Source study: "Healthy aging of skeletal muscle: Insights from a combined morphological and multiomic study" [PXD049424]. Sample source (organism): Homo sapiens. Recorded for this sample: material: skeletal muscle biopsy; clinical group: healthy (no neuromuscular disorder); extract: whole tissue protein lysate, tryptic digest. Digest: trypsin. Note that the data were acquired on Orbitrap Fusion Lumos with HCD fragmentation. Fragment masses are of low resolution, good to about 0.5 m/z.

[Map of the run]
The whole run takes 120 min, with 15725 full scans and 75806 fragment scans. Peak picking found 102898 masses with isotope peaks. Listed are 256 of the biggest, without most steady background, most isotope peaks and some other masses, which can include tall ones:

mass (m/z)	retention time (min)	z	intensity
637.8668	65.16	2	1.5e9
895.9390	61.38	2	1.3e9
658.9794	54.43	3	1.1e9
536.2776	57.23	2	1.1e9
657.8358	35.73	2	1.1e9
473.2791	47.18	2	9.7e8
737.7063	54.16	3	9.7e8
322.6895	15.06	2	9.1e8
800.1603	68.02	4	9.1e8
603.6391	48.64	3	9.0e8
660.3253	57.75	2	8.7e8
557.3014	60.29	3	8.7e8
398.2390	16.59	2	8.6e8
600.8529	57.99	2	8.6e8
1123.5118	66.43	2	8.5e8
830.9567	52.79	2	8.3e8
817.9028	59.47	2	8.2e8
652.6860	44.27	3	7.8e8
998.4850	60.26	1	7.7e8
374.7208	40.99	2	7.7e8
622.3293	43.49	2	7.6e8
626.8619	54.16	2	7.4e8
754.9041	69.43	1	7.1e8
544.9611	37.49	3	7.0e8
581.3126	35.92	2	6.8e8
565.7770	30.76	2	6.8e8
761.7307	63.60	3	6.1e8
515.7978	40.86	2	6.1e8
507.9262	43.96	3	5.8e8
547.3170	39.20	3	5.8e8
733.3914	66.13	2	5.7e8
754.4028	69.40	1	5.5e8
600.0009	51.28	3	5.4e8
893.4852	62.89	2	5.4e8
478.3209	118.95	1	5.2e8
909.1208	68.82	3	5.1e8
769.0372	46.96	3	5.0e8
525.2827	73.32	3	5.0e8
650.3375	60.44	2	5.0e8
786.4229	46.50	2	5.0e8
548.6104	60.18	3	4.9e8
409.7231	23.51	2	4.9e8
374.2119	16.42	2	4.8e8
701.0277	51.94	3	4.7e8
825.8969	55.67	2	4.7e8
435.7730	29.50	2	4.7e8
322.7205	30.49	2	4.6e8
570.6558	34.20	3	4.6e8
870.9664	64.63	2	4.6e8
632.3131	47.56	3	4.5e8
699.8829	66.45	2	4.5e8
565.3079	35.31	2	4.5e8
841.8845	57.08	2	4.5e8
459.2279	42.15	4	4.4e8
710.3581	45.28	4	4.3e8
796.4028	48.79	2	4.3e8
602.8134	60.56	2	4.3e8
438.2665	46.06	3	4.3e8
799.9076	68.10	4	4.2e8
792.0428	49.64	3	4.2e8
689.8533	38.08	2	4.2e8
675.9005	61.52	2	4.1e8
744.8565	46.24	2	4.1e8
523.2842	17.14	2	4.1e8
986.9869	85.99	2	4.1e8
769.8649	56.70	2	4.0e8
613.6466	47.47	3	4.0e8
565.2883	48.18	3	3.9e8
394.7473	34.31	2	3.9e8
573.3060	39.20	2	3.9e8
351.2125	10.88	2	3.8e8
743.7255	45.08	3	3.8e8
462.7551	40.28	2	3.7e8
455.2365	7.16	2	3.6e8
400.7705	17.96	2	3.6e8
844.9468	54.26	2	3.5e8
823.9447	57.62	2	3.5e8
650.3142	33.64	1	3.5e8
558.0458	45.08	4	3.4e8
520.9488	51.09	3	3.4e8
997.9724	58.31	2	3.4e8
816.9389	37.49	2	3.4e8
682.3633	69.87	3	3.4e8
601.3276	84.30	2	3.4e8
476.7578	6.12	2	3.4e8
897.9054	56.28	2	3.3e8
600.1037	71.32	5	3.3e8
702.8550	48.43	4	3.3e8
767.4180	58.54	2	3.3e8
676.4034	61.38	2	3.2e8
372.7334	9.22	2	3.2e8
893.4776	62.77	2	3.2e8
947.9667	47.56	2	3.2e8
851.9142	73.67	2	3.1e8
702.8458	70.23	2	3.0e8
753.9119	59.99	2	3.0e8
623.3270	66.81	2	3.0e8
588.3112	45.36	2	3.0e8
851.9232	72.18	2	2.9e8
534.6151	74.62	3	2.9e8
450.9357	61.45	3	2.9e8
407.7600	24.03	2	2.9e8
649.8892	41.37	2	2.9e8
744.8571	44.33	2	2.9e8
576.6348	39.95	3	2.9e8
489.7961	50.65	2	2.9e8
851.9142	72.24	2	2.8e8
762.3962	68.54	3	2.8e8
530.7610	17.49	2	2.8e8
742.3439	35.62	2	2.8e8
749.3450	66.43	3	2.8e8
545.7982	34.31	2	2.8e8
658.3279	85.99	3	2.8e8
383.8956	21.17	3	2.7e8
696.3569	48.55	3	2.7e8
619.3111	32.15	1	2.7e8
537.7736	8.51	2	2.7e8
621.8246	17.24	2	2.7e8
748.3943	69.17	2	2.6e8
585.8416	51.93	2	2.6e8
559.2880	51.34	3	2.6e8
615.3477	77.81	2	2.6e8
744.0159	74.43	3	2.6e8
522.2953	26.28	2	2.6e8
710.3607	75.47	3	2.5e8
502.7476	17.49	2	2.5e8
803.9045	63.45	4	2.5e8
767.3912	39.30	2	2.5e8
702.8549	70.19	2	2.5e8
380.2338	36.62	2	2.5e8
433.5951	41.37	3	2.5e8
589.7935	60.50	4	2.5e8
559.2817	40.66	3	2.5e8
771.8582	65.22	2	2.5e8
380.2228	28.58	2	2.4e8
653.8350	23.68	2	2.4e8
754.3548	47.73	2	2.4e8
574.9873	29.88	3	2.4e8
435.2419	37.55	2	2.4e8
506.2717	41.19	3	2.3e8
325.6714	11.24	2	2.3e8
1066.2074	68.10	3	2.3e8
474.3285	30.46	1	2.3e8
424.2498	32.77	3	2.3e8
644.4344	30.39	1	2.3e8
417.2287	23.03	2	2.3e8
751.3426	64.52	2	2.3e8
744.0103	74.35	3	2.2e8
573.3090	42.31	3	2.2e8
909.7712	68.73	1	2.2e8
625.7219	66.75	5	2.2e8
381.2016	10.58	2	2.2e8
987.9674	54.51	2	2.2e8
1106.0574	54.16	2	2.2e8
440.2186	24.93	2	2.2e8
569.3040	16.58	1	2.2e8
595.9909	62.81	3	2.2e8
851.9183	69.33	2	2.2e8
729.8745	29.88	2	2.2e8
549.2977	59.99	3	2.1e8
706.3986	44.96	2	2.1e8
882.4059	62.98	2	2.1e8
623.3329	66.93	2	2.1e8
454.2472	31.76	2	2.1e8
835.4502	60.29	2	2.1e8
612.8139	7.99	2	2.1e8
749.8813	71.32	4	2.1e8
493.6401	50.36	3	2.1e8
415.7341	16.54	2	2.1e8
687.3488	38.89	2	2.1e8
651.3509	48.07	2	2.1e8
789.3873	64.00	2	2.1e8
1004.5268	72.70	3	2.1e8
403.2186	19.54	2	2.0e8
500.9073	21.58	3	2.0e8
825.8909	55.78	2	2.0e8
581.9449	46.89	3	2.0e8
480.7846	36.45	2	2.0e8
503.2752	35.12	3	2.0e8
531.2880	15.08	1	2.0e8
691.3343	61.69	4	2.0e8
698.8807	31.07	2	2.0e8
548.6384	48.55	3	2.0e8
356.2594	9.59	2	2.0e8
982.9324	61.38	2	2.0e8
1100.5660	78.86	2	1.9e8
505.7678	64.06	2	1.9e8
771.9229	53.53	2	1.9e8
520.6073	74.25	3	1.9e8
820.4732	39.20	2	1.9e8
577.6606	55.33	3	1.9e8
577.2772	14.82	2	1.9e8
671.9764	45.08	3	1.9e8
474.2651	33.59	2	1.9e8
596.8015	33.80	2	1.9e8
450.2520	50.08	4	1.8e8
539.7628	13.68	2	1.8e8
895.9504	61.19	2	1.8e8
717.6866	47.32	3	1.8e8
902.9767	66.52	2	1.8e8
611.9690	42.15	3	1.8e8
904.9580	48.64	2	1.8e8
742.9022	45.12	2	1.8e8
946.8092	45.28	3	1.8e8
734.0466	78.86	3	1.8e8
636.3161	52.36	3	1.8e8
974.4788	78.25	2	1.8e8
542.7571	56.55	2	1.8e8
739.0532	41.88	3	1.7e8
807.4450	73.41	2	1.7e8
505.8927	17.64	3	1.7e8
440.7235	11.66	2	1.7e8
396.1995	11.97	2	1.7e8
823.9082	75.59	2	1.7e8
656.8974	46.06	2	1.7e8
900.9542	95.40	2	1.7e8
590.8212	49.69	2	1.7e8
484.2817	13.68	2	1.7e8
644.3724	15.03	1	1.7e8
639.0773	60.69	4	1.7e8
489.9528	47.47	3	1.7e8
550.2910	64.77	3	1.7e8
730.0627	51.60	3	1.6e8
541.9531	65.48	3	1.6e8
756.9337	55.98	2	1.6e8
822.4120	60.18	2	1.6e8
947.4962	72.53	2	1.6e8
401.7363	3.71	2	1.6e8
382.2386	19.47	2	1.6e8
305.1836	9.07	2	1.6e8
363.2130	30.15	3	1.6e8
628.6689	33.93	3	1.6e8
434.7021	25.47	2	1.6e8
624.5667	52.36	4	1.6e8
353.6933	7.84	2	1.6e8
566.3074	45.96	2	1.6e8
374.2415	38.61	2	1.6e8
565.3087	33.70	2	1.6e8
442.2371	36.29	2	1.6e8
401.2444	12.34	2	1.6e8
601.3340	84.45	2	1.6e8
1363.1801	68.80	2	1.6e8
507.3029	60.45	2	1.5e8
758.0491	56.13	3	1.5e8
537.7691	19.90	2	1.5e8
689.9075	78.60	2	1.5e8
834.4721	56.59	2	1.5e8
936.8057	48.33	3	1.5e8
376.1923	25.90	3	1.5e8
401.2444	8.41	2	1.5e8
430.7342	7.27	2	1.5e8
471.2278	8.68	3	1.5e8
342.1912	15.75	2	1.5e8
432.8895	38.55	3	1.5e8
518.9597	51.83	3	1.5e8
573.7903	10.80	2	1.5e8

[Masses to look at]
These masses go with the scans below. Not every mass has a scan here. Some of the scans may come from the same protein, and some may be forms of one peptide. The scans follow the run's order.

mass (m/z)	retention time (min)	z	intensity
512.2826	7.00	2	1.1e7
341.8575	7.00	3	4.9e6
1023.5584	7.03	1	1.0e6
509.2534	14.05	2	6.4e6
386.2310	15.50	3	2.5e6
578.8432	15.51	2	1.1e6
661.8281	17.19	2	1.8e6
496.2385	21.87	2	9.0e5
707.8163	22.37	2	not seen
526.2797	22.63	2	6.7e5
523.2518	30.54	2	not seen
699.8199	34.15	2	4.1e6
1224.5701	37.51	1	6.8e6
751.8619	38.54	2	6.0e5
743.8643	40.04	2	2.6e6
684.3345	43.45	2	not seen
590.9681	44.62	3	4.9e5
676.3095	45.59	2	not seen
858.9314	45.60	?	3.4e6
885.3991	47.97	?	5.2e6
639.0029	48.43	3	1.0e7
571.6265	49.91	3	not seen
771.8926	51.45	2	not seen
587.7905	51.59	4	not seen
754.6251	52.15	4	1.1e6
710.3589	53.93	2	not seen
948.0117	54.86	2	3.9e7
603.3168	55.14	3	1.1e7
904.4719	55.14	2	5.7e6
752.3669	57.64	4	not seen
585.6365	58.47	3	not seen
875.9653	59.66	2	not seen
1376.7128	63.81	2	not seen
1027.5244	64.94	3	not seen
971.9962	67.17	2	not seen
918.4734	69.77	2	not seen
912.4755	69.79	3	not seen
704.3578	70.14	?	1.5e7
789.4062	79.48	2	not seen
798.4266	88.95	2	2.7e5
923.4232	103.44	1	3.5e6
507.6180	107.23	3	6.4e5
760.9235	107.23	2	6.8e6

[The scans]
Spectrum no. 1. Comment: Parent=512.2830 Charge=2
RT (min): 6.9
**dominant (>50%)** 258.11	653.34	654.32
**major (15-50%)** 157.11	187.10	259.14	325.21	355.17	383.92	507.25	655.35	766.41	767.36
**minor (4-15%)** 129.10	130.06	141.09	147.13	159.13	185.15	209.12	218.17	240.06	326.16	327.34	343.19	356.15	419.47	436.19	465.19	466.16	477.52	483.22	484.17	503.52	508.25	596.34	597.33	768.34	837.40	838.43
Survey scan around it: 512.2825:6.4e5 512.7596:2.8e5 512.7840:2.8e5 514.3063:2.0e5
ID: ADAIGIQHAK, almost certain, 99%
Labelled peaks: y6 at 653.34 | b3 at 258.11 | b2 at 187.10 | y3 at 355.17 | y7(2+) at 383.92 | y7 at 766.41 | parent-H2O(2+) at 503.52 | y8(2+) at 419.47 | y4 at 483.22 | y1-H2O at 129.10 | y1 at 147.13 | y2 at 218.17 | a4 at 343.19 | y6(2+) at 327.34 | y8 at 837.40 | a2 at 159.13 | y5 at 596.34 | y4-NH3 at 466.16 | y4-H2O at 465.19 | b3-H2O at 240.06

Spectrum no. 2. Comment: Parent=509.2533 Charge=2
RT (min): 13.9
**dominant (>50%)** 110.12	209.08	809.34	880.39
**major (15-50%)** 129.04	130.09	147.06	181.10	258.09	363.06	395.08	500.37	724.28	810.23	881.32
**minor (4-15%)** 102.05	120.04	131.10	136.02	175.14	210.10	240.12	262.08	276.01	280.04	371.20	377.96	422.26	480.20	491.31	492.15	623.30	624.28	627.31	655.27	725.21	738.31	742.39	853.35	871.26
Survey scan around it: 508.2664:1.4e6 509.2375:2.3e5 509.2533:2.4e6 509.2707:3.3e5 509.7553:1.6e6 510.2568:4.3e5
ID: HAADIFSEK, almost certain, 99%
Labelled peaks: b2 at 209.08 | y7 at 809.34 | y8 at 880.39 | y1 at 147.06 | y3 at 363.06 | y1-H2O at 129.04 | a2 at 181.10 | b4 at 395.08 | parent-H2O(2+) at 500.37 | y8 isotope at 881.32 | y7 isotope at 810.23 | y2-H2O at 258.09 | b7-H2O at 724.28 | y5 at 623.30 | F immonium at 120.04 | b6 at 655.27 | y2 at 276.01 | a5 at 480.20 | b3-H2O at 262.08 | y6 at 738.31 | b7 at 742.39 | b8-H2O at 853.35 | b7-H2O isotope at 725.21 | b3 at 280.04 | y5 isotope at 624.28 | a6 at 627.31 | b8 at 871.26

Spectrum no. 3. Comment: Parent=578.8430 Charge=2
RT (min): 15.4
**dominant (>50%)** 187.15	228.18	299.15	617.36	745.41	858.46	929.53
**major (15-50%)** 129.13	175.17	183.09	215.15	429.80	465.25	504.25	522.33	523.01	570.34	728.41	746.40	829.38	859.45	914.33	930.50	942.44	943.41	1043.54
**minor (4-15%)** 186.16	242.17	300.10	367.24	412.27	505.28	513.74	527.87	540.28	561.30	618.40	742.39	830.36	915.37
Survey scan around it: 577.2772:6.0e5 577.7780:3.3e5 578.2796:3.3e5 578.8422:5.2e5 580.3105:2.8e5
ID: INALQISNKR, almost certain, 99%
Labelled peaks: y6 at 745.41 | b3 at 299.15 | b2 at 228.18 | y5 at 617.36 | y8 at 929.53 | y7 at 858.46 | y4 at 504.25 | y9(2+) or b5-H2O at 522.33 | y6 isotope at 746.40 | y8(2+) at 465.25 | y8 isotope at 930.50 | y7 isotope at 859.45 | y7(2+) at 429.80 | y9 at 1043.54 | y1 at 175.17 | y6-NH3 at 728.41 | y4 isotope at 505.28 | b4 at 412.27 | y5 isotope at 618.40 | b5 at 540.28

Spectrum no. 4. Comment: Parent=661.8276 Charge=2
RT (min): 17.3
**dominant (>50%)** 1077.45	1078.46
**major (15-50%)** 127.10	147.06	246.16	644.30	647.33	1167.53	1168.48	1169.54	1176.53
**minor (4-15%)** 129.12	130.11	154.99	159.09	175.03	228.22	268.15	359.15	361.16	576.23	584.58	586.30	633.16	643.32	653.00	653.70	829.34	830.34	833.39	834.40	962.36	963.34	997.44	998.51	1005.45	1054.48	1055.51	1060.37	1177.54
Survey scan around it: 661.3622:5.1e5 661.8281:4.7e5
ID: RYQQAWEDVK, almost certain, 99%
Labelled peaks: b8 at 1077.45 | b8 isotope at 1078.46 | y2 at 246.16 | y1 at 147.06 | b5 at 647.33 | b9 at 1176.53 | a1 or y1-H2O at 129.12 | b7 at 962.36 | b6 at 833.39 | b9 isotope at 1177.54 | b8-NH3 at 1060.37 | parent-H2O(2+) at 653.00 | W immonium at 159.09 | y3 at 361.16 | b4 at 576.23 | y2-H2O at 228.22 | b7 isotope at 963.34 | b6 isotope at 834.40

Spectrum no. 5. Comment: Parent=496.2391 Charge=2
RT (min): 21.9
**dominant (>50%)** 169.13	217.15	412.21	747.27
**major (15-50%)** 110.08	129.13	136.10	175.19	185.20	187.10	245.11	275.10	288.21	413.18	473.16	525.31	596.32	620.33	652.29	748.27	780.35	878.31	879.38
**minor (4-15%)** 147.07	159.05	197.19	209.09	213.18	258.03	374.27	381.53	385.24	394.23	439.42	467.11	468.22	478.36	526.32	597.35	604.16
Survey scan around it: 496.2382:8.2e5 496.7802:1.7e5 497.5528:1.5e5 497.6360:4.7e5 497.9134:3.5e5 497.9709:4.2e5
ID: IMC(triox)AIHAGK, highly likely, 90%
Labelled peaks: y4 at 412.21 | a2 at 217.15 | y7 at 747.27 | y8 at 878.31 | y5 at 525.31 | y6 at 596.32 | y7 isotope at 748.27 | y8 isotope at 879.38 | y3 at 275.10 | y4 isotope at 413.18 | H immonium at 110.08 | b2 at 245.11 | y2-NH3 at 187.10 | y1 at 147.07 | y7(2+) at 374.27 | b4 at 467.11 | y5 isotope at 526.32 | y6 isotope at 597.35 | y4-H2O at 394.23 | y3-NH3 at 258.03

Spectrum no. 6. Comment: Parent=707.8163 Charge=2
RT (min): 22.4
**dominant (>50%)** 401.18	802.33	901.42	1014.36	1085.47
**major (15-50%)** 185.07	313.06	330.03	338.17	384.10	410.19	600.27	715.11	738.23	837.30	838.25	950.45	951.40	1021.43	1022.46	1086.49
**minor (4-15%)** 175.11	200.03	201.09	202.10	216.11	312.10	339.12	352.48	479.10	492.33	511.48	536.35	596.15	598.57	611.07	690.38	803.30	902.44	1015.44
ID: NSQALVSDM(ox)DYR, almost certain, 99%
Labelled peaks: y6 at 802.33 | y7 at 901.42 | y9 at 1085.47 | y8 at 1014.36 | b4 at 401.18 | y2 at 338.17 | b3 at 330.03 | y9 isotope at 1086.49 | y4 at 600.27 | b4-NH3 at 384.10 | b3-NH3 at 313.06 | b2-NH3 at 185.07 | y8 isotope at 1015.44 | b3-H2O at 312.10 | y7 isotope at 902.44 | y6 isotope at 803.30 | y1 at 175.11 | b2 at 202.10

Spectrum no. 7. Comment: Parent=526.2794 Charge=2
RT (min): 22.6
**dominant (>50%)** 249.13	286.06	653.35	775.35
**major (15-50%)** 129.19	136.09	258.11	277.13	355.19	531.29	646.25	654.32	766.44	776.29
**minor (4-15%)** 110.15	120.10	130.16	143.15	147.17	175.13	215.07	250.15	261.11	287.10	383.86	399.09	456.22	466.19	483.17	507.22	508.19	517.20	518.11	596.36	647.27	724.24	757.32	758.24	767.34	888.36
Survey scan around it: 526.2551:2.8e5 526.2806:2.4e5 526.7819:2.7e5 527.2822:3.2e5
Against scan 1, the neutral mass is about 27.99 Da heavier. Shared peaks include scan 1's y1, y3, y4, y5, y6, y7 and y7(2+). Shifted by that mass: that scan's b2 to 215.07, b3 to 286.06.
ID: (fo)-ADAIGIQHAK, highly likely, 85%
Labelled peaks: y6 at 653.35 | b3 at 286.06 | y6 isotope at 654.32 | y7 at 766.44 | a3 at 258.11 | y1-H2O at 129.19 | y3 at 355.19 | y7(2+) at 383.86 | b2 at 215.07 | y4 at 483.17 | y7 isotope at 767.34 | y5 at 596.36 | b5 at 456.22 | b9-NH3 at 888.36 | b4 at 399.09 | parent-H2O(2+) at 517.20 | y1 at 147.17 | H immonium at 110.15 | y4-NH3 at 466.19

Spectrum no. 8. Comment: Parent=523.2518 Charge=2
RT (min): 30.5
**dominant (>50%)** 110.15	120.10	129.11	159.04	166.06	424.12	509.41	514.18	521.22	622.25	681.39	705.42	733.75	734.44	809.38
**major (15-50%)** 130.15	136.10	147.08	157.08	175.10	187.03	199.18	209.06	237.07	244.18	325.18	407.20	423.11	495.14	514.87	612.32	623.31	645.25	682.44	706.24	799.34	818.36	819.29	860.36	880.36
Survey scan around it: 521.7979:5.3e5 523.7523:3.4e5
Against scan 2, this peptide measures about 28.00 Da heavier. Recurring here: scan 2's y1, y5, y7 and y8. Shifted by that mass: scan 2's b2 to 237.07, b4 to 423.11.
ID: (fo)-HAADIFSEK, more likely than not, 70%
Labelled peaks: y1-H2O at 129.11 | F immonium at 120.10 | H immonium at 110.15 | parent-H2O(2+) at 514.18 | b1 at 166.06 | y7 at 809.38 | y5 at 623.31 | y1 at 147.08 | b4 at 423.11 | b2 at 237.07 | a2 at 209.06 | y8 at 880.36

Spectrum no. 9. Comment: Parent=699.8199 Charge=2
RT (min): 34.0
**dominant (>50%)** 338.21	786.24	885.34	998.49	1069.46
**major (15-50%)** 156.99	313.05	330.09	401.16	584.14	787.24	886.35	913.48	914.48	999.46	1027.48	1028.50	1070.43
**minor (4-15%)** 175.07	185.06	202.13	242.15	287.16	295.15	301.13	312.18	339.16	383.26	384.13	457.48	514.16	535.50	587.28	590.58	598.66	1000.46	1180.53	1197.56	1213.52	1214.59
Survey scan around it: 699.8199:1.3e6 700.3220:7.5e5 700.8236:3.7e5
Relative to scan 6, the neutral mass is about 15.99 Da lighter. Recurring here: scan 6's b2, b3, b4, y1 and y2. Shifted by that mass: that scan's y4 to 584.14, y6 to 786.24, y7 to 885.34, y8 to 998.49, y9 to 1069.46.
ID: NSQALVSDMDYR, almost certain, 99%
Labelled peaks: y7 at 885.34 | y9 at 1069.46 | y6 at 786.24 | y8 at 998.49 | y2 at 338.21 | b4 at 401.16 | y7 isotope at 886.35 | y9 isotope at 1070.43 | b3 at 330.09 | y6 isotope at 787.24 | y8 isotope at 999.46 | y1-H2O at 156.99 | b3-NH3 at 313.05 | y4 at 584.14 | b2 at 202.13 | b3-H2O at 312.18 | b2-NH3 at 185.06 | b5 at 514.16 | b4-NH3 at 384.13 | y10 at 1197.56 | b4-H2O at 383.26 | y10-NH3 at 1180.53 | y1 at 175.07 | y9(2+) at 535.50

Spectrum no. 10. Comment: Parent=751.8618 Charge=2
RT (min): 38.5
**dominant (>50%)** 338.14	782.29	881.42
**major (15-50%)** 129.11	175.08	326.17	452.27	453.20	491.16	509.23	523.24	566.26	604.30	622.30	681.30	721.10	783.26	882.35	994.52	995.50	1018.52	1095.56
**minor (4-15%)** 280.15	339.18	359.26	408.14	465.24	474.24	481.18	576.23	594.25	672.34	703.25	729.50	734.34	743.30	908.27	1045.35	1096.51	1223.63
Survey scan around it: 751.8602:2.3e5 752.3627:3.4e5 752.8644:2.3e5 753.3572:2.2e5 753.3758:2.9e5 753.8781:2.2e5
ID: KC(triox)QTLVTDIDYR, highly likely, 85%
Labelled peaks: y7 at 881.42 | y6 at 782.29 | y2 at 338.14 | y7 isotope at 882.35 | y8 at 994.52 | y9 at 1095.56 | b4-H2O at 491.16 | b5-H2O at 604.30 | b4 at 509.23 | y1 at 175.08 | y6 isotope at 783.26 | y4 at 566.26 | y3 at 453.20 | y5 at 681.30 | b5 at 622.30 | y8 isotope at 995.50 | b2 at 280.15 | a5 at 594.25 | b6-H2O at 703.25 | b3 at 408.14 | y9 isotope at 1096.51 | a4 at 481.18 | y10 at 1223.63

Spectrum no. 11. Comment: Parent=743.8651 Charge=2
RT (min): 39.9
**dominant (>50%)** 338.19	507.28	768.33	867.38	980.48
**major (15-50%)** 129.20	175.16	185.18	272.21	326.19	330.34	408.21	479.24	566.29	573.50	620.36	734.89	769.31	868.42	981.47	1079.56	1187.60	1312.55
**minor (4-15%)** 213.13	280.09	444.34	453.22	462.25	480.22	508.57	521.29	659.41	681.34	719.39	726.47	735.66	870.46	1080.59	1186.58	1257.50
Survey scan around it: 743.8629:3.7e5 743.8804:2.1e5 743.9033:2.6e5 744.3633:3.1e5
ID: KC(triox)QVLVSDIDYR, highly likely, 90%
Labelled peaks: y6 at 768.33 | y7 at 867.38 | y8 at 980.48 | y2 at 338.19 | b4 at 507.28 | a4 at 479.24 | b3 at 408.21 | y8 isotope at 981.47 | y1 at 175.16 | y7 isotope at 868.42 | y6 isotope at 769.31 | b5 at 620.36 | y9 at 1079.56 | y4 at 566.29 | parent-H2O(2+) at 734.89 | b11 at 1312.55 | y5 at 681.34 | y9 isotope at 1080.59 | b2 at 280.09 | b6 at 719.39 | y3 at 453.22

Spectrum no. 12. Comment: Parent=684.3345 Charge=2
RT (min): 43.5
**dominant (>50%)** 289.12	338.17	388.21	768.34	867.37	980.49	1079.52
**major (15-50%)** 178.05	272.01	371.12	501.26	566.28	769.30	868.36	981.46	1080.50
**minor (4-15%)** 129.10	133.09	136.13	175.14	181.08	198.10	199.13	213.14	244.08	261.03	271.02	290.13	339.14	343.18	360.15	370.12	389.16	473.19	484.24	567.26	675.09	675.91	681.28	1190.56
Compared with scan 11, this peptide measures about 119.06 Da lighter. The peaks in common include scan 11's y1, y2, y4, y5, y6, y7, y8 and y9. Shifted by that mass: that scan's b3 to 289.12 (b2 here), b4 to 388.21 (b3 here), b5 to 501.26 (b4 here).
ID: C(cam)QVLVSDIDYR, almost certain, 99%
Labelled peaks: b2 at 289.12 | y8 at 980.49 | y9 at 1079.52 | b3 at 388.21 | y7 at 867.37 | y6 at 768.34 | y2 at 338.17 | y8 isotope at 981.46 | y9 isotope at 1080.50 | y7 isotope at 868.36 | y6 isotope at 769.30 | y4 at 566.28 | b4 at 501.26 | b2-NH3 at 272.01 | b3-NH3 at 371.12 | a1 at 133.09 | a3 at 360.15 | y1 at 175.14 | y5 at 681.28 | b4-NH3 at 484.24 | b3 isotope at 389.16 | y10-NH3 at 1190.56 | Y immonium at 136.13 | a4 at 473.19 | a2 at 261.03 | b2-H2O at 271.02 | b3-H2O at 370.12 | y4 isotope at 567.26

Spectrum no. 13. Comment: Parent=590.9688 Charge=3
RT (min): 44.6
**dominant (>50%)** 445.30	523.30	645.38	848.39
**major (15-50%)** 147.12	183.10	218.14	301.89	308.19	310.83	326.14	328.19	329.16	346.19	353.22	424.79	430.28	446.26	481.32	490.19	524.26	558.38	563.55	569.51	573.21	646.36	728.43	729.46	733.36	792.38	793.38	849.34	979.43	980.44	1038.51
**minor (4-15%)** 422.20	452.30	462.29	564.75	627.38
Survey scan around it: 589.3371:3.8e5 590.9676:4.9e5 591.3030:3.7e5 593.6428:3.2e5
ID: GIHNTPLDMM(ox)SIVQAK, almost certain, 99%
Labelled peaks: y6 at 645.38 | y4 at 445.30 | b8 at 848.39 | b5 at 523.30 | b8(2+) at 424.79 | b6(2+) at 310.83 | b8 isotope at 849.34 | y7 at 792.38 | y6 isotope at 646.36 | y5 at 558.38 | y3 at 346.19 | b9 at 979.43 | y3-NH3 at 329.16 | b10(2+) at 563.55 | y2 at 218.14 | b3 at 308.19 | y3-H2O at 328.19 | b7 at 733.36 | y1 at 147.12 | y7 isotope at 793.38 | y4 isotope at 446.26 | b5 isotope at 524.26 | b9 isotope at 980.44 | y9 at 1038.51 | b9(2+) at 490.19 | b9-H2O(2+) at 481.32 | b4 at 422.20 | y6-H2O at 627.38 | y8(2+) at 462.29

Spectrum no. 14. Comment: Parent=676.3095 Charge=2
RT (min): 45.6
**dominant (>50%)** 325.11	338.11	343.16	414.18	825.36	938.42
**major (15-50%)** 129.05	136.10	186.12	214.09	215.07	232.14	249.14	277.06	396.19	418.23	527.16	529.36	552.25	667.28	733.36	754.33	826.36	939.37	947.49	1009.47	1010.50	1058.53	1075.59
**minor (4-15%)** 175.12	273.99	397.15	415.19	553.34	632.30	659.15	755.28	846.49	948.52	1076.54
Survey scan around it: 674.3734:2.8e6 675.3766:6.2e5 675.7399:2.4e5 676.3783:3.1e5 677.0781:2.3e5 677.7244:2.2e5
ID: (fo)-EGQALASDVDYR, highly likely, 85%
Labelled peaks: b4 at 414.18 | y7 at 825.36 | b3 at 343.16 | y8 at 938.42 | y2 at 338.11 | b3-H2O at 325.11 | y9 at 1009.47 | y6 at 754.33 | y7 isotope at 826.36 | Y immonium at 136.10 | b2 at 215.07 | y8 isotope at 939.37 | y9 isotope at 1010.50 | b5 at 527.16 | y4 at 552.25 | b4-H2O at 396.19 | y6 isotope at 755.28 | y1 at 175.12 | b4 isotope at 415.19

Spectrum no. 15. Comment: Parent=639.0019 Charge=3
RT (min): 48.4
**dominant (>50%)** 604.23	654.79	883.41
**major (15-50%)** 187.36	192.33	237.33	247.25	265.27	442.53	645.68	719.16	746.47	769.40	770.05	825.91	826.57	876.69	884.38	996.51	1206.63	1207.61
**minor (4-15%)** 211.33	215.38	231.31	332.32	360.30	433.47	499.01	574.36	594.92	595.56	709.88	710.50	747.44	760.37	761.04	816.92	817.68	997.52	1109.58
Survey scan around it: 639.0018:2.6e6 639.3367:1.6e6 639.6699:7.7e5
ID: YTLTETPLLHTAQEAAR, almost certain, 99%
Labelled peaks: y11(2+) at 604.23 | y8 at 883.41 | y12(2+) at 654.79 | a2 at 237.33 | y11 at 1206.63 | y7 at 746.47 | y14(2+) at 769.40 | y6 or y12-H2O(2+) at 645.68 | b2-H2O at 247.25 | b2 at 265.27 | y11 isotope at 1207.61 | y15(2+) at 825.91 | y8 isotope at 884.38 | y9 at 996.51 | y13(2+) at 719.16 | y8(2+) at 442.53 | y16(2+) at 876.69 | y7 isotope at 747.44 | b3-H2O at 360.30 | y9(2+) at 499.01 | y9 isotope at 997.52 | y8-H2O(2+) at 433.47 | y11-H2O(2+) at 594.92 | y13-H2O(2+) at 709.88 | y10 at 1109.58 | y5 at 574.36

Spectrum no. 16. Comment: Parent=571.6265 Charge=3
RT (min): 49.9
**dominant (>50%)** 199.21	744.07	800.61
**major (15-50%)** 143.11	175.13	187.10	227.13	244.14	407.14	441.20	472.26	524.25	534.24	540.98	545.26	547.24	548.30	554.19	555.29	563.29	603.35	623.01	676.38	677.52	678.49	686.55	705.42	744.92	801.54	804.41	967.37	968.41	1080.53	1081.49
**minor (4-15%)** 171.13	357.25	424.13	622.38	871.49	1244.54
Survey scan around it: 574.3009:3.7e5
ID: ILDQYLYKEGWER, almost certain, 99%
Labelled peaks: y11(2+) at 744.07 | y12(2+) at 800.61 | a2 at 199.21 | y7 at 967.37 | y10-H2O(2+) at 677.52 | y12(3+) at 534.24 | y5 at 676.38 | y6 at 804.41 | y7 isotope at 968.41 | y8 at 1080.53 | y10(2+) at 686.55 | b2 at 227.13 | y4 at 547.24 | y8 isotope at 1081.49 | y1 at 175.13 | b10-H2O(2+) at 603.35 | y8(2+) at 540.98 | y3-H2O at 472.26 | b11(2+) at 705.42 | y9(2+) at 622.38

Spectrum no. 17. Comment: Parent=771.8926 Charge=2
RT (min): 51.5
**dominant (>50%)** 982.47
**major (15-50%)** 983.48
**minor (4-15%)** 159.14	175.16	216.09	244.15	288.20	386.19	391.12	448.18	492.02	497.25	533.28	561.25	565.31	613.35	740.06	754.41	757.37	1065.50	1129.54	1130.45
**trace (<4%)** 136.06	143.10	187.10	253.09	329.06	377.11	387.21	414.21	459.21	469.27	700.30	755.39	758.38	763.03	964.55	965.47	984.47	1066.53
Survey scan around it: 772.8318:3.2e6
ID: GIGWM(ox)PQGSPEVLR, almost certain, 99%
Labelled peaks: y9 at 982.47 | y9 isotope at 983.48 | y7 at 757.37 | a5 at 533.28 | y10 at 1129.54 | W immonium at 159.14 | a4 at 386.19 | b5 at 561.25 | y5 at 613.35 | y2 at 288.20 | y1 at 175.16 | y10 isotope at 1130.45 | y10(2+) at 565.31 | b4 at 414.21 | y9-NH3 at 965.47 | y6 at 700.30 | a2 at 143.10 | parent-H2O(2+) at 763.03 | y9-H2O at 964.55

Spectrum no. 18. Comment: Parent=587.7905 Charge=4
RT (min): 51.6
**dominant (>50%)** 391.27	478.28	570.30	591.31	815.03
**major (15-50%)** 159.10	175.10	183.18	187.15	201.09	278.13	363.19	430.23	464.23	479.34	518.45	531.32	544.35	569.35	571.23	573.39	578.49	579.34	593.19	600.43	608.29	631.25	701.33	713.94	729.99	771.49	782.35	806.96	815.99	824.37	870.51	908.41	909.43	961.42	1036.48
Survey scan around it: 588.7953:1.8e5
ID: KAYDLQSDNLYKSDLEWMK picked at isotope +1, almost certain, 99%
Labelled peaks: y13(2+) at 815.03 | b4 at 478.28 | b5 at 591.31 | y7 at 908.41 | y9(2+) at 600.43 | y11(2+) at 713.94 | b4 isotope at 479.34 | b3 at 363.19 | b6-H2O at 701.33 | y12(2+) at 771.49 | W immonium at 159.10 | b5-H2O at 573.39 | y3 at 464.23 | y8 at 1036.48 | y4 at 593.19 | y2 at 278.13 | b2-NH3 at 183.18 | b9(2+) at 518.45 | y7 isotope at 909.43

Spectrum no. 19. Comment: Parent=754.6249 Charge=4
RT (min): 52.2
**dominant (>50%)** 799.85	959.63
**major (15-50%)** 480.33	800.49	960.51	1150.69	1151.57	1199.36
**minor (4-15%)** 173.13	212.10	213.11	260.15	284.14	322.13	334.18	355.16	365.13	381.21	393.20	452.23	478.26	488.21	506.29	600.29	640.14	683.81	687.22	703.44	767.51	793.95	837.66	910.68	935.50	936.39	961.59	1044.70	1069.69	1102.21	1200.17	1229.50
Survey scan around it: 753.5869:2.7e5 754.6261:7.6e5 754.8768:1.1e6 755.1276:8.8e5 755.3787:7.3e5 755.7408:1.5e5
ID: ATGYILPPDAVPFVHAHHC(cam)NDVQSELK, almost certain, 99%
Labelled peaks: y21(3+) at 799.85 | y16(2+) at 959.63 | y20(2+) at 1150.69 | y21(2+) at 1199.36 | a4 at 365.13 | y16(3+) at 640.14 | y20(3+) at 767.51 | b3-H2O at 212.10 | b4 at 393.20 | y19(2+) at 1102.21 | b5 at 506.29 | a5 at 478.26 | y10 at 1229.50 | y2 at 260.15 | y18(2+) at 1044.70 | b2 at 173.13 | y11(2+) at 683.81 | y6 at 703.44 | b5-H2O at 488.21

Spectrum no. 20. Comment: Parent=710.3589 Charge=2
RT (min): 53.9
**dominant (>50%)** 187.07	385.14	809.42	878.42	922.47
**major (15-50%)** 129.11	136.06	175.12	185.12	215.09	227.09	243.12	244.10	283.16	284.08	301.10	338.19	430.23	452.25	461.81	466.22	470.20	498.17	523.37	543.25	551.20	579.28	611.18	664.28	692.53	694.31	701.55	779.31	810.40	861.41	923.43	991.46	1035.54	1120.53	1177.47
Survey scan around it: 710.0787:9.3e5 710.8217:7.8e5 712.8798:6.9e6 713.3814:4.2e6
ID: (pyro)-QSGEILDDIKYR, almost certain, 99%
Labelled peaks: y7 at 922.47 | b4 at 385.14 | y6 at 809.42 | parent-H2O(2+) at 701.55 | b5 at 498.17 | y7 isotope at 923.43 | y5 at 694.31 | y4 at 579.28 | y6 isotope at 810.40 | y8 at 1035.54 | y1 at 175.12 | y3 at 466.22 | a5 at 470.20 | y7(2+) at 461.81 | Y immonium at 136.06 | y2 at 338.19 | b6 at 611.18

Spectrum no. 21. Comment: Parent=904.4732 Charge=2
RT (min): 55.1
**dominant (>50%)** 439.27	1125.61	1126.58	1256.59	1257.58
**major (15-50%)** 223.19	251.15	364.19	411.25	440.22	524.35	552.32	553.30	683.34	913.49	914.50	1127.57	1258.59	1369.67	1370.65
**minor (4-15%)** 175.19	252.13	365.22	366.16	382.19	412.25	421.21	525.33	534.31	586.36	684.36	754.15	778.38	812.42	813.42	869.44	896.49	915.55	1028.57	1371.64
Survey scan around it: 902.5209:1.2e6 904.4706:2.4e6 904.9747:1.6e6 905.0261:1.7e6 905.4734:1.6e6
ID: TSIHIMPDTPEINLAR, almost certain, 99%
Labelled peaks: y10 at 1125.61 | y10 isotope at 1126.58 | b4 at 439.27 | y11 at 1256.59 | b5 at 552.32 | y8 at 913.49 | a4 at 411.25 | y12 at 1369.67 | y8 isotope at 914.50 | b4 isotope at 440.22 | b5 isotope at 553.30 | a5 at 524.35 | b6 at 683.34 | y13(2+) at 754.15 | y7 at 812.42 | b6 isotope at 684.36 | b5-H2O at 534.31 | y5 at 586.36 | y1 at 175.19 | y8-NH3 at 896.49 | y9 at 1028.57 | b4-H2O at 421.21

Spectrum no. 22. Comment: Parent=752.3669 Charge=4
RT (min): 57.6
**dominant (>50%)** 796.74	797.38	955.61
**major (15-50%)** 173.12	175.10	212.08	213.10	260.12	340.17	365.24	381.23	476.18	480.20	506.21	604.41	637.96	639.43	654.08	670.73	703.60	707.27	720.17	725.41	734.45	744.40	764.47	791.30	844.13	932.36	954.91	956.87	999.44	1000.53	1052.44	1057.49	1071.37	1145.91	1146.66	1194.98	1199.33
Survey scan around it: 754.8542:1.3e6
ID: ATGYILPPDAVPFVHAHHC(triox)NDVQSELK, less likely, 35%
Labelled peaks: y21(3+) at 796.74 | y21(2+) at 1194.98 | y6 at 703.60 | y16(2+) at 954.91 | y4 at 476.18 | y5 at 604.41 | y20(2+) at 1145.91 | y8 at 932.36 | b5 at 506.21 | y2 at 260.12 | b10 at 999.44 | b3-H2O at 212.08 | b2 at 173.12 | y20(3+) at 764.47 | b10 isotope at 1000.53

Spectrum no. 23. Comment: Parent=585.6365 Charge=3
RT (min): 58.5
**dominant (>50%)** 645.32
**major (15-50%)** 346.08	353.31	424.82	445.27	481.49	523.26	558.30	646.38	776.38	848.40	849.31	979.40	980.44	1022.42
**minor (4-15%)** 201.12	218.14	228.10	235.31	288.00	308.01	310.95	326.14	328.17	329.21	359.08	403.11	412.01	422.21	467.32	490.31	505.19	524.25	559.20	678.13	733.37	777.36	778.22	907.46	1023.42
Relative to scan 13, this peptide measures about 16.00 Da lighter. The peaks in common include scan 13's b8(2+), b9, b9(2+), y2, y3, y4, y5 and y6. Shifted by that mass: that scan's y7 to 776.38, y9 to 1022.42.
ID: GIHNTPLDMMSIVQAK, almost certain, 99%
Labelled peaks: y6 at 645.32 | b8 at 848.40 | y4 at 445.27 | y7 at 776.38 | y6 isotope at 646.38 | b5 at 523.26 | b8(2+) at 424.82 | b9 at 979.40 | y3 at 346.08 | y5 at 558.30 | y9 at 1022.42 | b9 isotope at 980.44 | y2 at 218.14 | b3 at 308.01 | y3-NH3 at 329.21 | b9(2+) at 490.31 | b6(2+) at 310.95 | y7 isotope at 777.36 | b4 at 422.21 | y9 isotope at 1023.42 | b7 at 733.37 | y5 isotope at 559.20 | y8 at 907.46 | b5-H2O at 505.19 | y2-NH3 at 201.12 | y3-H2O at 328.17

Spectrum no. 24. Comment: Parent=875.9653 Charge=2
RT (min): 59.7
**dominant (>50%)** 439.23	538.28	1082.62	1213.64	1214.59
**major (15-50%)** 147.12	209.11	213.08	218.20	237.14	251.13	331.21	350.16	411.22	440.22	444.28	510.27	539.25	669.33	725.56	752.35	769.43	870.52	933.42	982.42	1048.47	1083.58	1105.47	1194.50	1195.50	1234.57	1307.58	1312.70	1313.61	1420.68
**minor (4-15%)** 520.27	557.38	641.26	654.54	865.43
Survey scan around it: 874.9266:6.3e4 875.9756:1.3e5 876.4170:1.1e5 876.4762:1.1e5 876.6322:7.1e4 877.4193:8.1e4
ID: TSIHVMPDTPDILLAK, highly likely, 90%
Labelled peaks: b4 at 439.23 | y10 at 1082.62 | b5 at 538.28 | y11 at 1213.64 | y11 isotope at 1214.59 | b6 at 669.33 | y10 isotope at 1083.58 | a4 at 411.22 | b11 at 1194.50 | a5 at 510.27 | y12 at 1312.70 | y13(2+) at 725.56 | y8 at 870.52 | y12 isotope at 1313.61 | b11 isotope at 1195.50 | b12 at 1307.58 | y2 at 218.20 | y7 at 769.43 | b5 isotope at 539.25 | b9 at 982.42 | y4 at 444.28 | y3 at 331.21 | y7-NH3 at 752.35 | b13 at 1420.68 | b4 isotope at 440.22 | y1 at 147.12 | y5 at 557.38 | a6 at 641.26 | b12(2+) or y6-H2O at 654.54 | b5-H2O at 520.27

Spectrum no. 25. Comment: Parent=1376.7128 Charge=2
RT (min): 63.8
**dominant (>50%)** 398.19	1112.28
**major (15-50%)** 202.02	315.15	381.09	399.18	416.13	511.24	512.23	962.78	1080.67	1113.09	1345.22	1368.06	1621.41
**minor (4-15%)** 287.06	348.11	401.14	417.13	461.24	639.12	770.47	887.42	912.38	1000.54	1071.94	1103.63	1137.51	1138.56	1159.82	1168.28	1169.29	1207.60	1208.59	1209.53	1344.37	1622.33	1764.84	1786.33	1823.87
ID: SNITIPSDTPEM(ox)LQAHINALQISNK picked at isotope +1, more likely than not, 70%; SNITIPSDTP(ox)EMLQAHINALQISNK picked at isotope +1, less likely, 15%; SNITIPSDTPEM(ox)LQ(deam)AHINALQISNK, less likely, 5%
Labelled peaks (best match): b4-H2O at 398.19 | y20(2+) at 1112.28 | b2 at 202.02 | b4 at 416.13 | b5-H2O at 511.24 | b3 at 315.15 | y17(2+) at 962.78 | b4 isotope at 417.13 | y3 at 348.11 | y4 at 461.24 | y11 at 1208.59 | b11-H2O or y10 at 1137.51 | y11 isotope at 1209.53 | b9-NH3 at 912.38 | y9 at 1000.54 | y8 at 887.42 | a3 at 287.06

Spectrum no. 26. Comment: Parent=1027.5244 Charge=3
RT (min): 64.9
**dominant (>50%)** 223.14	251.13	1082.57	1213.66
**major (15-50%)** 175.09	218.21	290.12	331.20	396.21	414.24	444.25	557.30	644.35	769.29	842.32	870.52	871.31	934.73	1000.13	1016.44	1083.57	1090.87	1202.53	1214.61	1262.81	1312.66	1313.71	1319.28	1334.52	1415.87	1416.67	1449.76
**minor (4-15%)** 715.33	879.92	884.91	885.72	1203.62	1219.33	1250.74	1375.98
Against scan 24, this peptide measures about 1329.64 Da heavier. Shared peaks include that scan's y2, y3, y4, y5, y8, y10, y11 and y12.
ID: HLYTEAWDADKTSIHVMPDTPDILLAK, highly likely, 90%
Labelled peaks: b2 at 251.13 | a2 at 223.14 | y10 at 1082.57 | y11 at 1213.66 | y25(2+) at 1415.87 | b22(3+) at 842.32 | y8 at 870.52 | b17(2+) at 1000.13 | b3-H2O at 396.21 | y10 isotope at 1083.57 | b22(2+) at 1262.81 | y12 at 1312.66 | b16(2+) at 934.73 | y11 isotope at 1214.61 | b3 at 414.24 | y24(2+) at 1334.52 | y3 at 331.20 | y13 at 1449.76 | y2 at 218.21 | y4 at 444.25 | b23(2+) at 1319.28 | b10 at 1202.53 | y12 isotope at 1313.71 | y20(2+) at 1090.87 | b5 at 644.35 | y5 at 557.30 | b8 at 1016.44 | b6 at 715.33 | b23(3+) at 879.92 | y22(2+) at 1219.33 | b15(2+) at 884.91 | b10 isotope at 1203.62 | b24(2+) at 1375.98

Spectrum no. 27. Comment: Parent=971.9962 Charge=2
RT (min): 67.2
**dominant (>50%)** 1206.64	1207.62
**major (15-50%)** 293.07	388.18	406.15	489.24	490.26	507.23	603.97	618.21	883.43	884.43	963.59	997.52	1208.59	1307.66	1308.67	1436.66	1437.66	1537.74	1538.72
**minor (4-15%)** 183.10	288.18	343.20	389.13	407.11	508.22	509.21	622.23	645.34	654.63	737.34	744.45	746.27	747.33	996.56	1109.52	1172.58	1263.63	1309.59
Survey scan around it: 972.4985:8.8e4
Against scan 15, this peptide measures about 27.99 Da heavier. The peaks in common include that scan's y7, y8, y9, y10, y11, y11(2+) and y12(2+). Moved by the same mass: that scan's b2 to 293.07.
ID: (fo)-YTLTETPLLHTAQEAAR, highly likely, 85%
Labelled peaks: y11 at 1206.64 | y8 at 883.43 | b4-H2O at 489.24 | y11(2+) at 603.97 | y12 at 1307.66 | b2 at 293.07 | y8 isotope at 884.43 | b3 at 406.15 | b5-H2O at 618.21 | y14 isotope at 1538.72 | b4 at 507.23 | b3-H2O at 388.18 | y14 at 1537.74 | y13 isotope at 1437.66 | b4-H2O isotope at 490.26 | y13 at 1436.66 | y7 at 746.27 | y9 at 996.56 | y6 at 645.34 | b6 at 737.34 | y12(2+) at 654.63 | y10 at 1109.52

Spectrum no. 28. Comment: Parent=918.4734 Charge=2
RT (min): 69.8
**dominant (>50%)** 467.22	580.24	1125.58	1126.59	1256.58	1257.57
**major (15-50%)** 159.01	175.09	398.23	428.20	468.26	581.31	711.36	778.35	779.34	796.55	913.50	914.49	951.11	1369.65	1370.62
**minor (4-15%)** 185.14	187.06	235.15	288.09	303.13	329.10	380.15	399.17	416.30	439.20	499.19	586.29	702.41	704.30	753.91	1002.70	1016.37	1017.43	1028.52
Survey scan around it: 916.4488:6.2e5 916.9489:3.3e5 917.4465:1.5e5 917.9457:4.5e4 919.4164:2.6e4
Relative to scan 21, the neutral mass is about 28.00 Da heavier. The peaks in common include that scan's y1, y5, y8, y9, y10, y11, y12 and y13(2+). Moved by the same mass: scan 21's b4 to 467.22, b5 to 580.24, b6 to 711.36.
ID: (fo)-TSIHIMPDTPEINLAR, more likely than not, 70%; TS(fo)IHIMPDTPEINLAR, less likely, 10%
Same sequence; the site is what is uncertain.
Labelled peaks (best match): b4 at 467.22 | y10 at 1125.58 | y11 at 1256.58 | b5 at 580.24 | y10 isotope at 1126.59 | y11 isotope at 1257.57 | y8 at 913.50 | y12 at 1369.65 | y12 isotope at 1370.62 | b4 isotope at 468.26 | y1 at 175.09 | y8 isotope at 914.49 | b6 at 711.36 | b5 isotope at 581.31 | y9 at 1028.52 | a4 at 439.20 | y13(2+) at 753.91 | y5 at 586.29

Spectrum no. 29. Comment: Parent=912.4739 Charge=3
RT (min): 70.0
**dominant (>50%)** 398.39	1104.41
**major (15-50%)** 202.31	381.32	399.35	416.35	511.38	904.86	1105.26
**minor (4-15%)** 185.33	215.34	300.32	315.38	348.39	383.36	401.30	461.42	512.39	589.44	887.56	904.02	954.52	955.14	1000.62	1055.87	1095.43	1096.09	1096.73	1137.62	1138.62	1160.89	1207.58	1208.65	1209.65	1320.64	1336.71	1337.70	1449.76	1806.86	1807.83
ID: SNITIPSDTPEMLQAHINALQISNK, almost certain, 99%
Labelled peaks: y20(2+) at 1104.41 | b4-H2O at 398.39 | b2 at 202.31 | b4 at 416.35 | b5-H2O at 511.38 | y3 at 348.39 | b3 at 315.38 | y11 at 1208.65 | y20-H2O(2+) at 1095.43 | y10 or b11-H2O at 1137.62 | y16(2+) at 904.02 | y8 at 887.56 | y4 at 461.42 | y11 isotope at 1209.65 | y9 at 1000.62 | y12 at 1336.71 | y16 isotope at 1807.83 | y5 at 589.44 | y12 isotope at 1337.70 | y13 at 1449.76 | y16 at 1806.86 | y19(2+) at 1055.87 | y17(2+) at 954.52 | y21(2+) at 1160.89 | b2-NH3 at 185.33

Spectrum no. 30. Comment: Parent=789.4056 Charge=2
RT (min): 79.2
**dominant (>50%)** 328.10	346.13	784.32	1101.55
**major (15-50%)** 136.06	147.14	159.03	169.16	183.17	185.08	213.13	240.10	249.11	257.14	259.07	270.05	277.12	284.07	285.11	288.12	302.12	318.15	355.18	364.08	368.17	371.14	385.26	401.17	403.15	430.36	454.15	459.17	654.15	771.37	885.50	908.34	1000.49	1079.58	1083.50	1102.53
ID: (fo)-FTSITDTPEQVLAK, highly likely, 85%
Labelled peaks: y10 at 1101.55 | b3-H2O at 346.13 | y7 at 784.32 | y10 isotope at 1102.53 | y9 at 1000.49 | y8 at 885.50 | b3 at 364.08 | b4-H2O at 459.17 | b2 at 277.12 | b2-H2O at 259.07 | y10-H2O at 1083.50 | y4 at 430.36 | y1 at 147.14 | a2 at 249.11

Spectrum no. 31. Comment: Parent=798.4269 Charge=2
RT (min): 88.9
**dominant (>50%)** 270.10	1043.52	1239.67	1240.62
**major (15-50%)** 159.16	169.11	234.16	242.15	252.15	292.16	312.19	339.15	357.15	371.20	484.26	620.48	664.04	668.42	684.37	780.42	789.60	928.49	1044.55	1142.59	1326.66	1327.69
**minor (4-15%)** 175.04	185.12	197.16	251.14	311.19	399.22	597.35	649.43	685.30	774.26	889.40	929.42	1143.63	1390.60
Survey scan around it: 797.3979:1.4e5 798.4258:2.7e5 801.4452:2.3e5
ID: (fo)-IQSPVDMLSILHSK, highly likely, 85%
Labelled peaks: y11 at 1239.67 | b2 at 270.10 | y11 isotope at 1240.62 | y9 at 1043.52 | y11(2+) at 620.48 | y12 at 1326.66 | b3-H2O at 339.15 | y6 at 684.37 | y8 at 928.49 | y9 isotope at 1044.55 | y3 at 371.20 | b3 at 357.15 | y4 at 484.26 | y12(2+) at 664.04 | y12 isotope at 1327.69 | a2 at 242.15 | y10 at 1142.59 | b6 at 668.42 | y2 at 234.16 | y7-NH3 at 780.42 | parent-H2O(2+) at 789.60 | b2-H2O at 252.15 | y8 isotope at 929.42 | y7(2+) at 399.22 | y10 isotope at 1143.63 | y6 isotope at 685.30 | y5 at 597.35

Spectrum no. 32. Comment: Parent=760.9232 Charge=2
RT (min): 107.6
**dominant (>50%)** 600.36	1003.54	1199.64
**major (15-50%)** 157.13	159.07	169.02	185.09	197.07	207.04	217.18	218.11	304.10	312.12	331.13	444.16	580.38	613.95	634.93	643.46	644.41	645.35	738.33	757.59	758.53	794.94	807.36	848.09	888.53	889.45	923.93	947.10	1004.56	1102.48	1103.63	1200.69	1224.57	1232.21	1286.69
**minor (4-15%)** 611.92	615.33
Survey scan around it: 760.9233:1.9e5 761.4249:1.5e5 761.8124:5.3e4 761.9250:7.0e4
ID: FSSPVDMLSILLAK, almost certain, 99%
Labelled peaks: y9 at 1003.54 | y11(2+) at 600.36 | y11 at 1199.64 | y6 at 644.41 | y9 isotope at 1004.56 | y12-H2O(2+) at 634.93 | y10 at 1102.48 | y11 isotope at 1200.69 | b3-H2O at 304.10 | y7 at 757.59 | y8 at 888.53 | y12 at 1286.69 | a2 at 207.04 | y10 isotope at 1103.63 | y3 at 331.13 | y2 at 218.11 | y4 at 444.16 | y6 isotope at 645.35 | y7 isotope at 758.53 | b6-H2O at 615.33

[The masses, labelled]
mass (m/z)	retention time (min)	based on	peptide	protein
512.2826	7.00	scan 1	ADAIGIQHAK	NEB
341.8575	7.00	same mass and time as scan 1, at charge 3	ADAIGIQHAK	NEB
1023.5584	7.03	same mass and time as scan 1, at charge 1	ADAIGIQHAK	NEB
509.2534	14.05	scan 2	HAADIFSEK	NEB
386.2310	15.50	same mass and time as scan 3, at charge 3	INALQISNKR	NEB
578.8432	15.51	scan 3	INALQISNKR	NEB
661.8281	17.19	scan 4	RYQQAWEDVK	NEB
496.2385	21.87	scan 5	IMC(triox)AIHAGK	NEB
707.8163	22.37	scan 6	NSQALVSDM(ox)DYR	NEB
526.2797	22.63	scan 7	(fo)-ADAIGIQHAK	NEB
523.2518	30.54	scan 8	(fo)-HAADIFSEK (uncertain)	NEB, if the peptide is right
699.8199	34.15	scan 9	NSQALVSDMDYR	NEB
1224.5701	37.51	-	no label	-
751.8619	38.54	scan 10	KC(triox)QTLVTDIDYR	NEB
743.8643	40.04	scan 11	KC(triox)QVLVSDIDYR	NEB
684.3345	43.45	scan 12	C(cam)QVLVSDIDYR	NEB
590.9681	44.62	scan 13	GIHNTPLDMM(ox)SIVQAK	NEB
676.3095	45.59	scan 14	(fo)-EGQALASDVDYR	NEB
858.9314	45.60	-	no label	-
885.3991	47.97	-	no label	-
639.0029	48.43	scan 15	YTLTETPLLHTAQEAAR	NEB
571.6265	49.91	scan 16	ILDQYLYKEGWER	NEB
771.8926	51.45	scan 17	GIGWM(ox)PQGSPEVLR	NEB
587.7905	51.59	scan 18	KAYDLQSDNLYKSDLEWMK picked at isotope +1	NEB
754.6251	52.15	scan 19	ATGYILPPDAVPFVHAHHC(cam)NDVQSELK	NEB
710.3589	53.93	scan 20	(pyro)-QSGEILDDIKYR	NEB
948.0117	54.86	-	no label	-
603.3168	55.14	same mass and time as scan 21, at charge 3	TSIHIMPDTPEINLAR	NEB
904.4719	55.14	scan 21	TSIHIMPDTPEINLAR	NEB
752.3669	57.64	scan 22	ATGYILPPDAVPFVHAHHC(triox)NDVQSELK (only a guess)	NEB, if the peptide is right
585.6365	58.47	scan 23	GIHNTPLDMMSIVQAK	NEB
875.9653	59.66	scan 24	TSIHVMPDTPDILLAK	NEB
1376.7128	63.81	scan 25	SNITIPSDTPEM(ox)LQAHINALQISNK picked at isotope +1 (modification uncertain)	NEB
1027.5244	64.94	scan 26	HLYTEAWDADKTSIHVMPDTPDILLAK	NEB
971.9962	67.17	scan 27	(fo)-YTLTETPLLHTAQEAAR	NEB
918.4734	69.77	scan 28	(fo)-TSIHIMPDTPEINLAR (uncertain)	NEB, if the peptide is right
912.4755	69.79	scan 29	SNITIPSDTPEMLQAHINALQISNK	NEB
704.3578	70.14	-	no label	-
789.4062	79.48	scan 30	(fo)-FTSITDTPEQVLAK	NEB
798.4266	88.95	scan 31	(fo)-IQSPVDMLSILHSK	NEB
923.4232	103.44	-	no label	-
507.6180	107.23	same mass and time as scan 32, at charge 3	FSSPVDMLSILLAK	NEB
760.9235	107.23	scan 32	FSSPVDMLSILLAK	NEB

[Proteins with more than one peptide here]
- Scans 1, 2, 3, 4, 5, 6, 7, 9, 10, 11, 12, 13, 14, 15, 16, 17, 18, 19, 20, 21, 23, 24, 25, 26, 27, 29, 30, 31 and 32: 24 peptides of Nebulin (NEB, P20929). These scans cover residues 3617-3635, 3671-3684, 3936-3962, 4032-4040, 4058-4083, 4190-4214, 4299-4326, 4449-4467, 4475-4484, 4558-4569, 5580-5593, 5648-5663, 5758-5783, 5838-5846, 5871-5882, 5892-5921 and 5924-5950 of its 8525 residues. Scans 8, 22 and 28 may belong here too.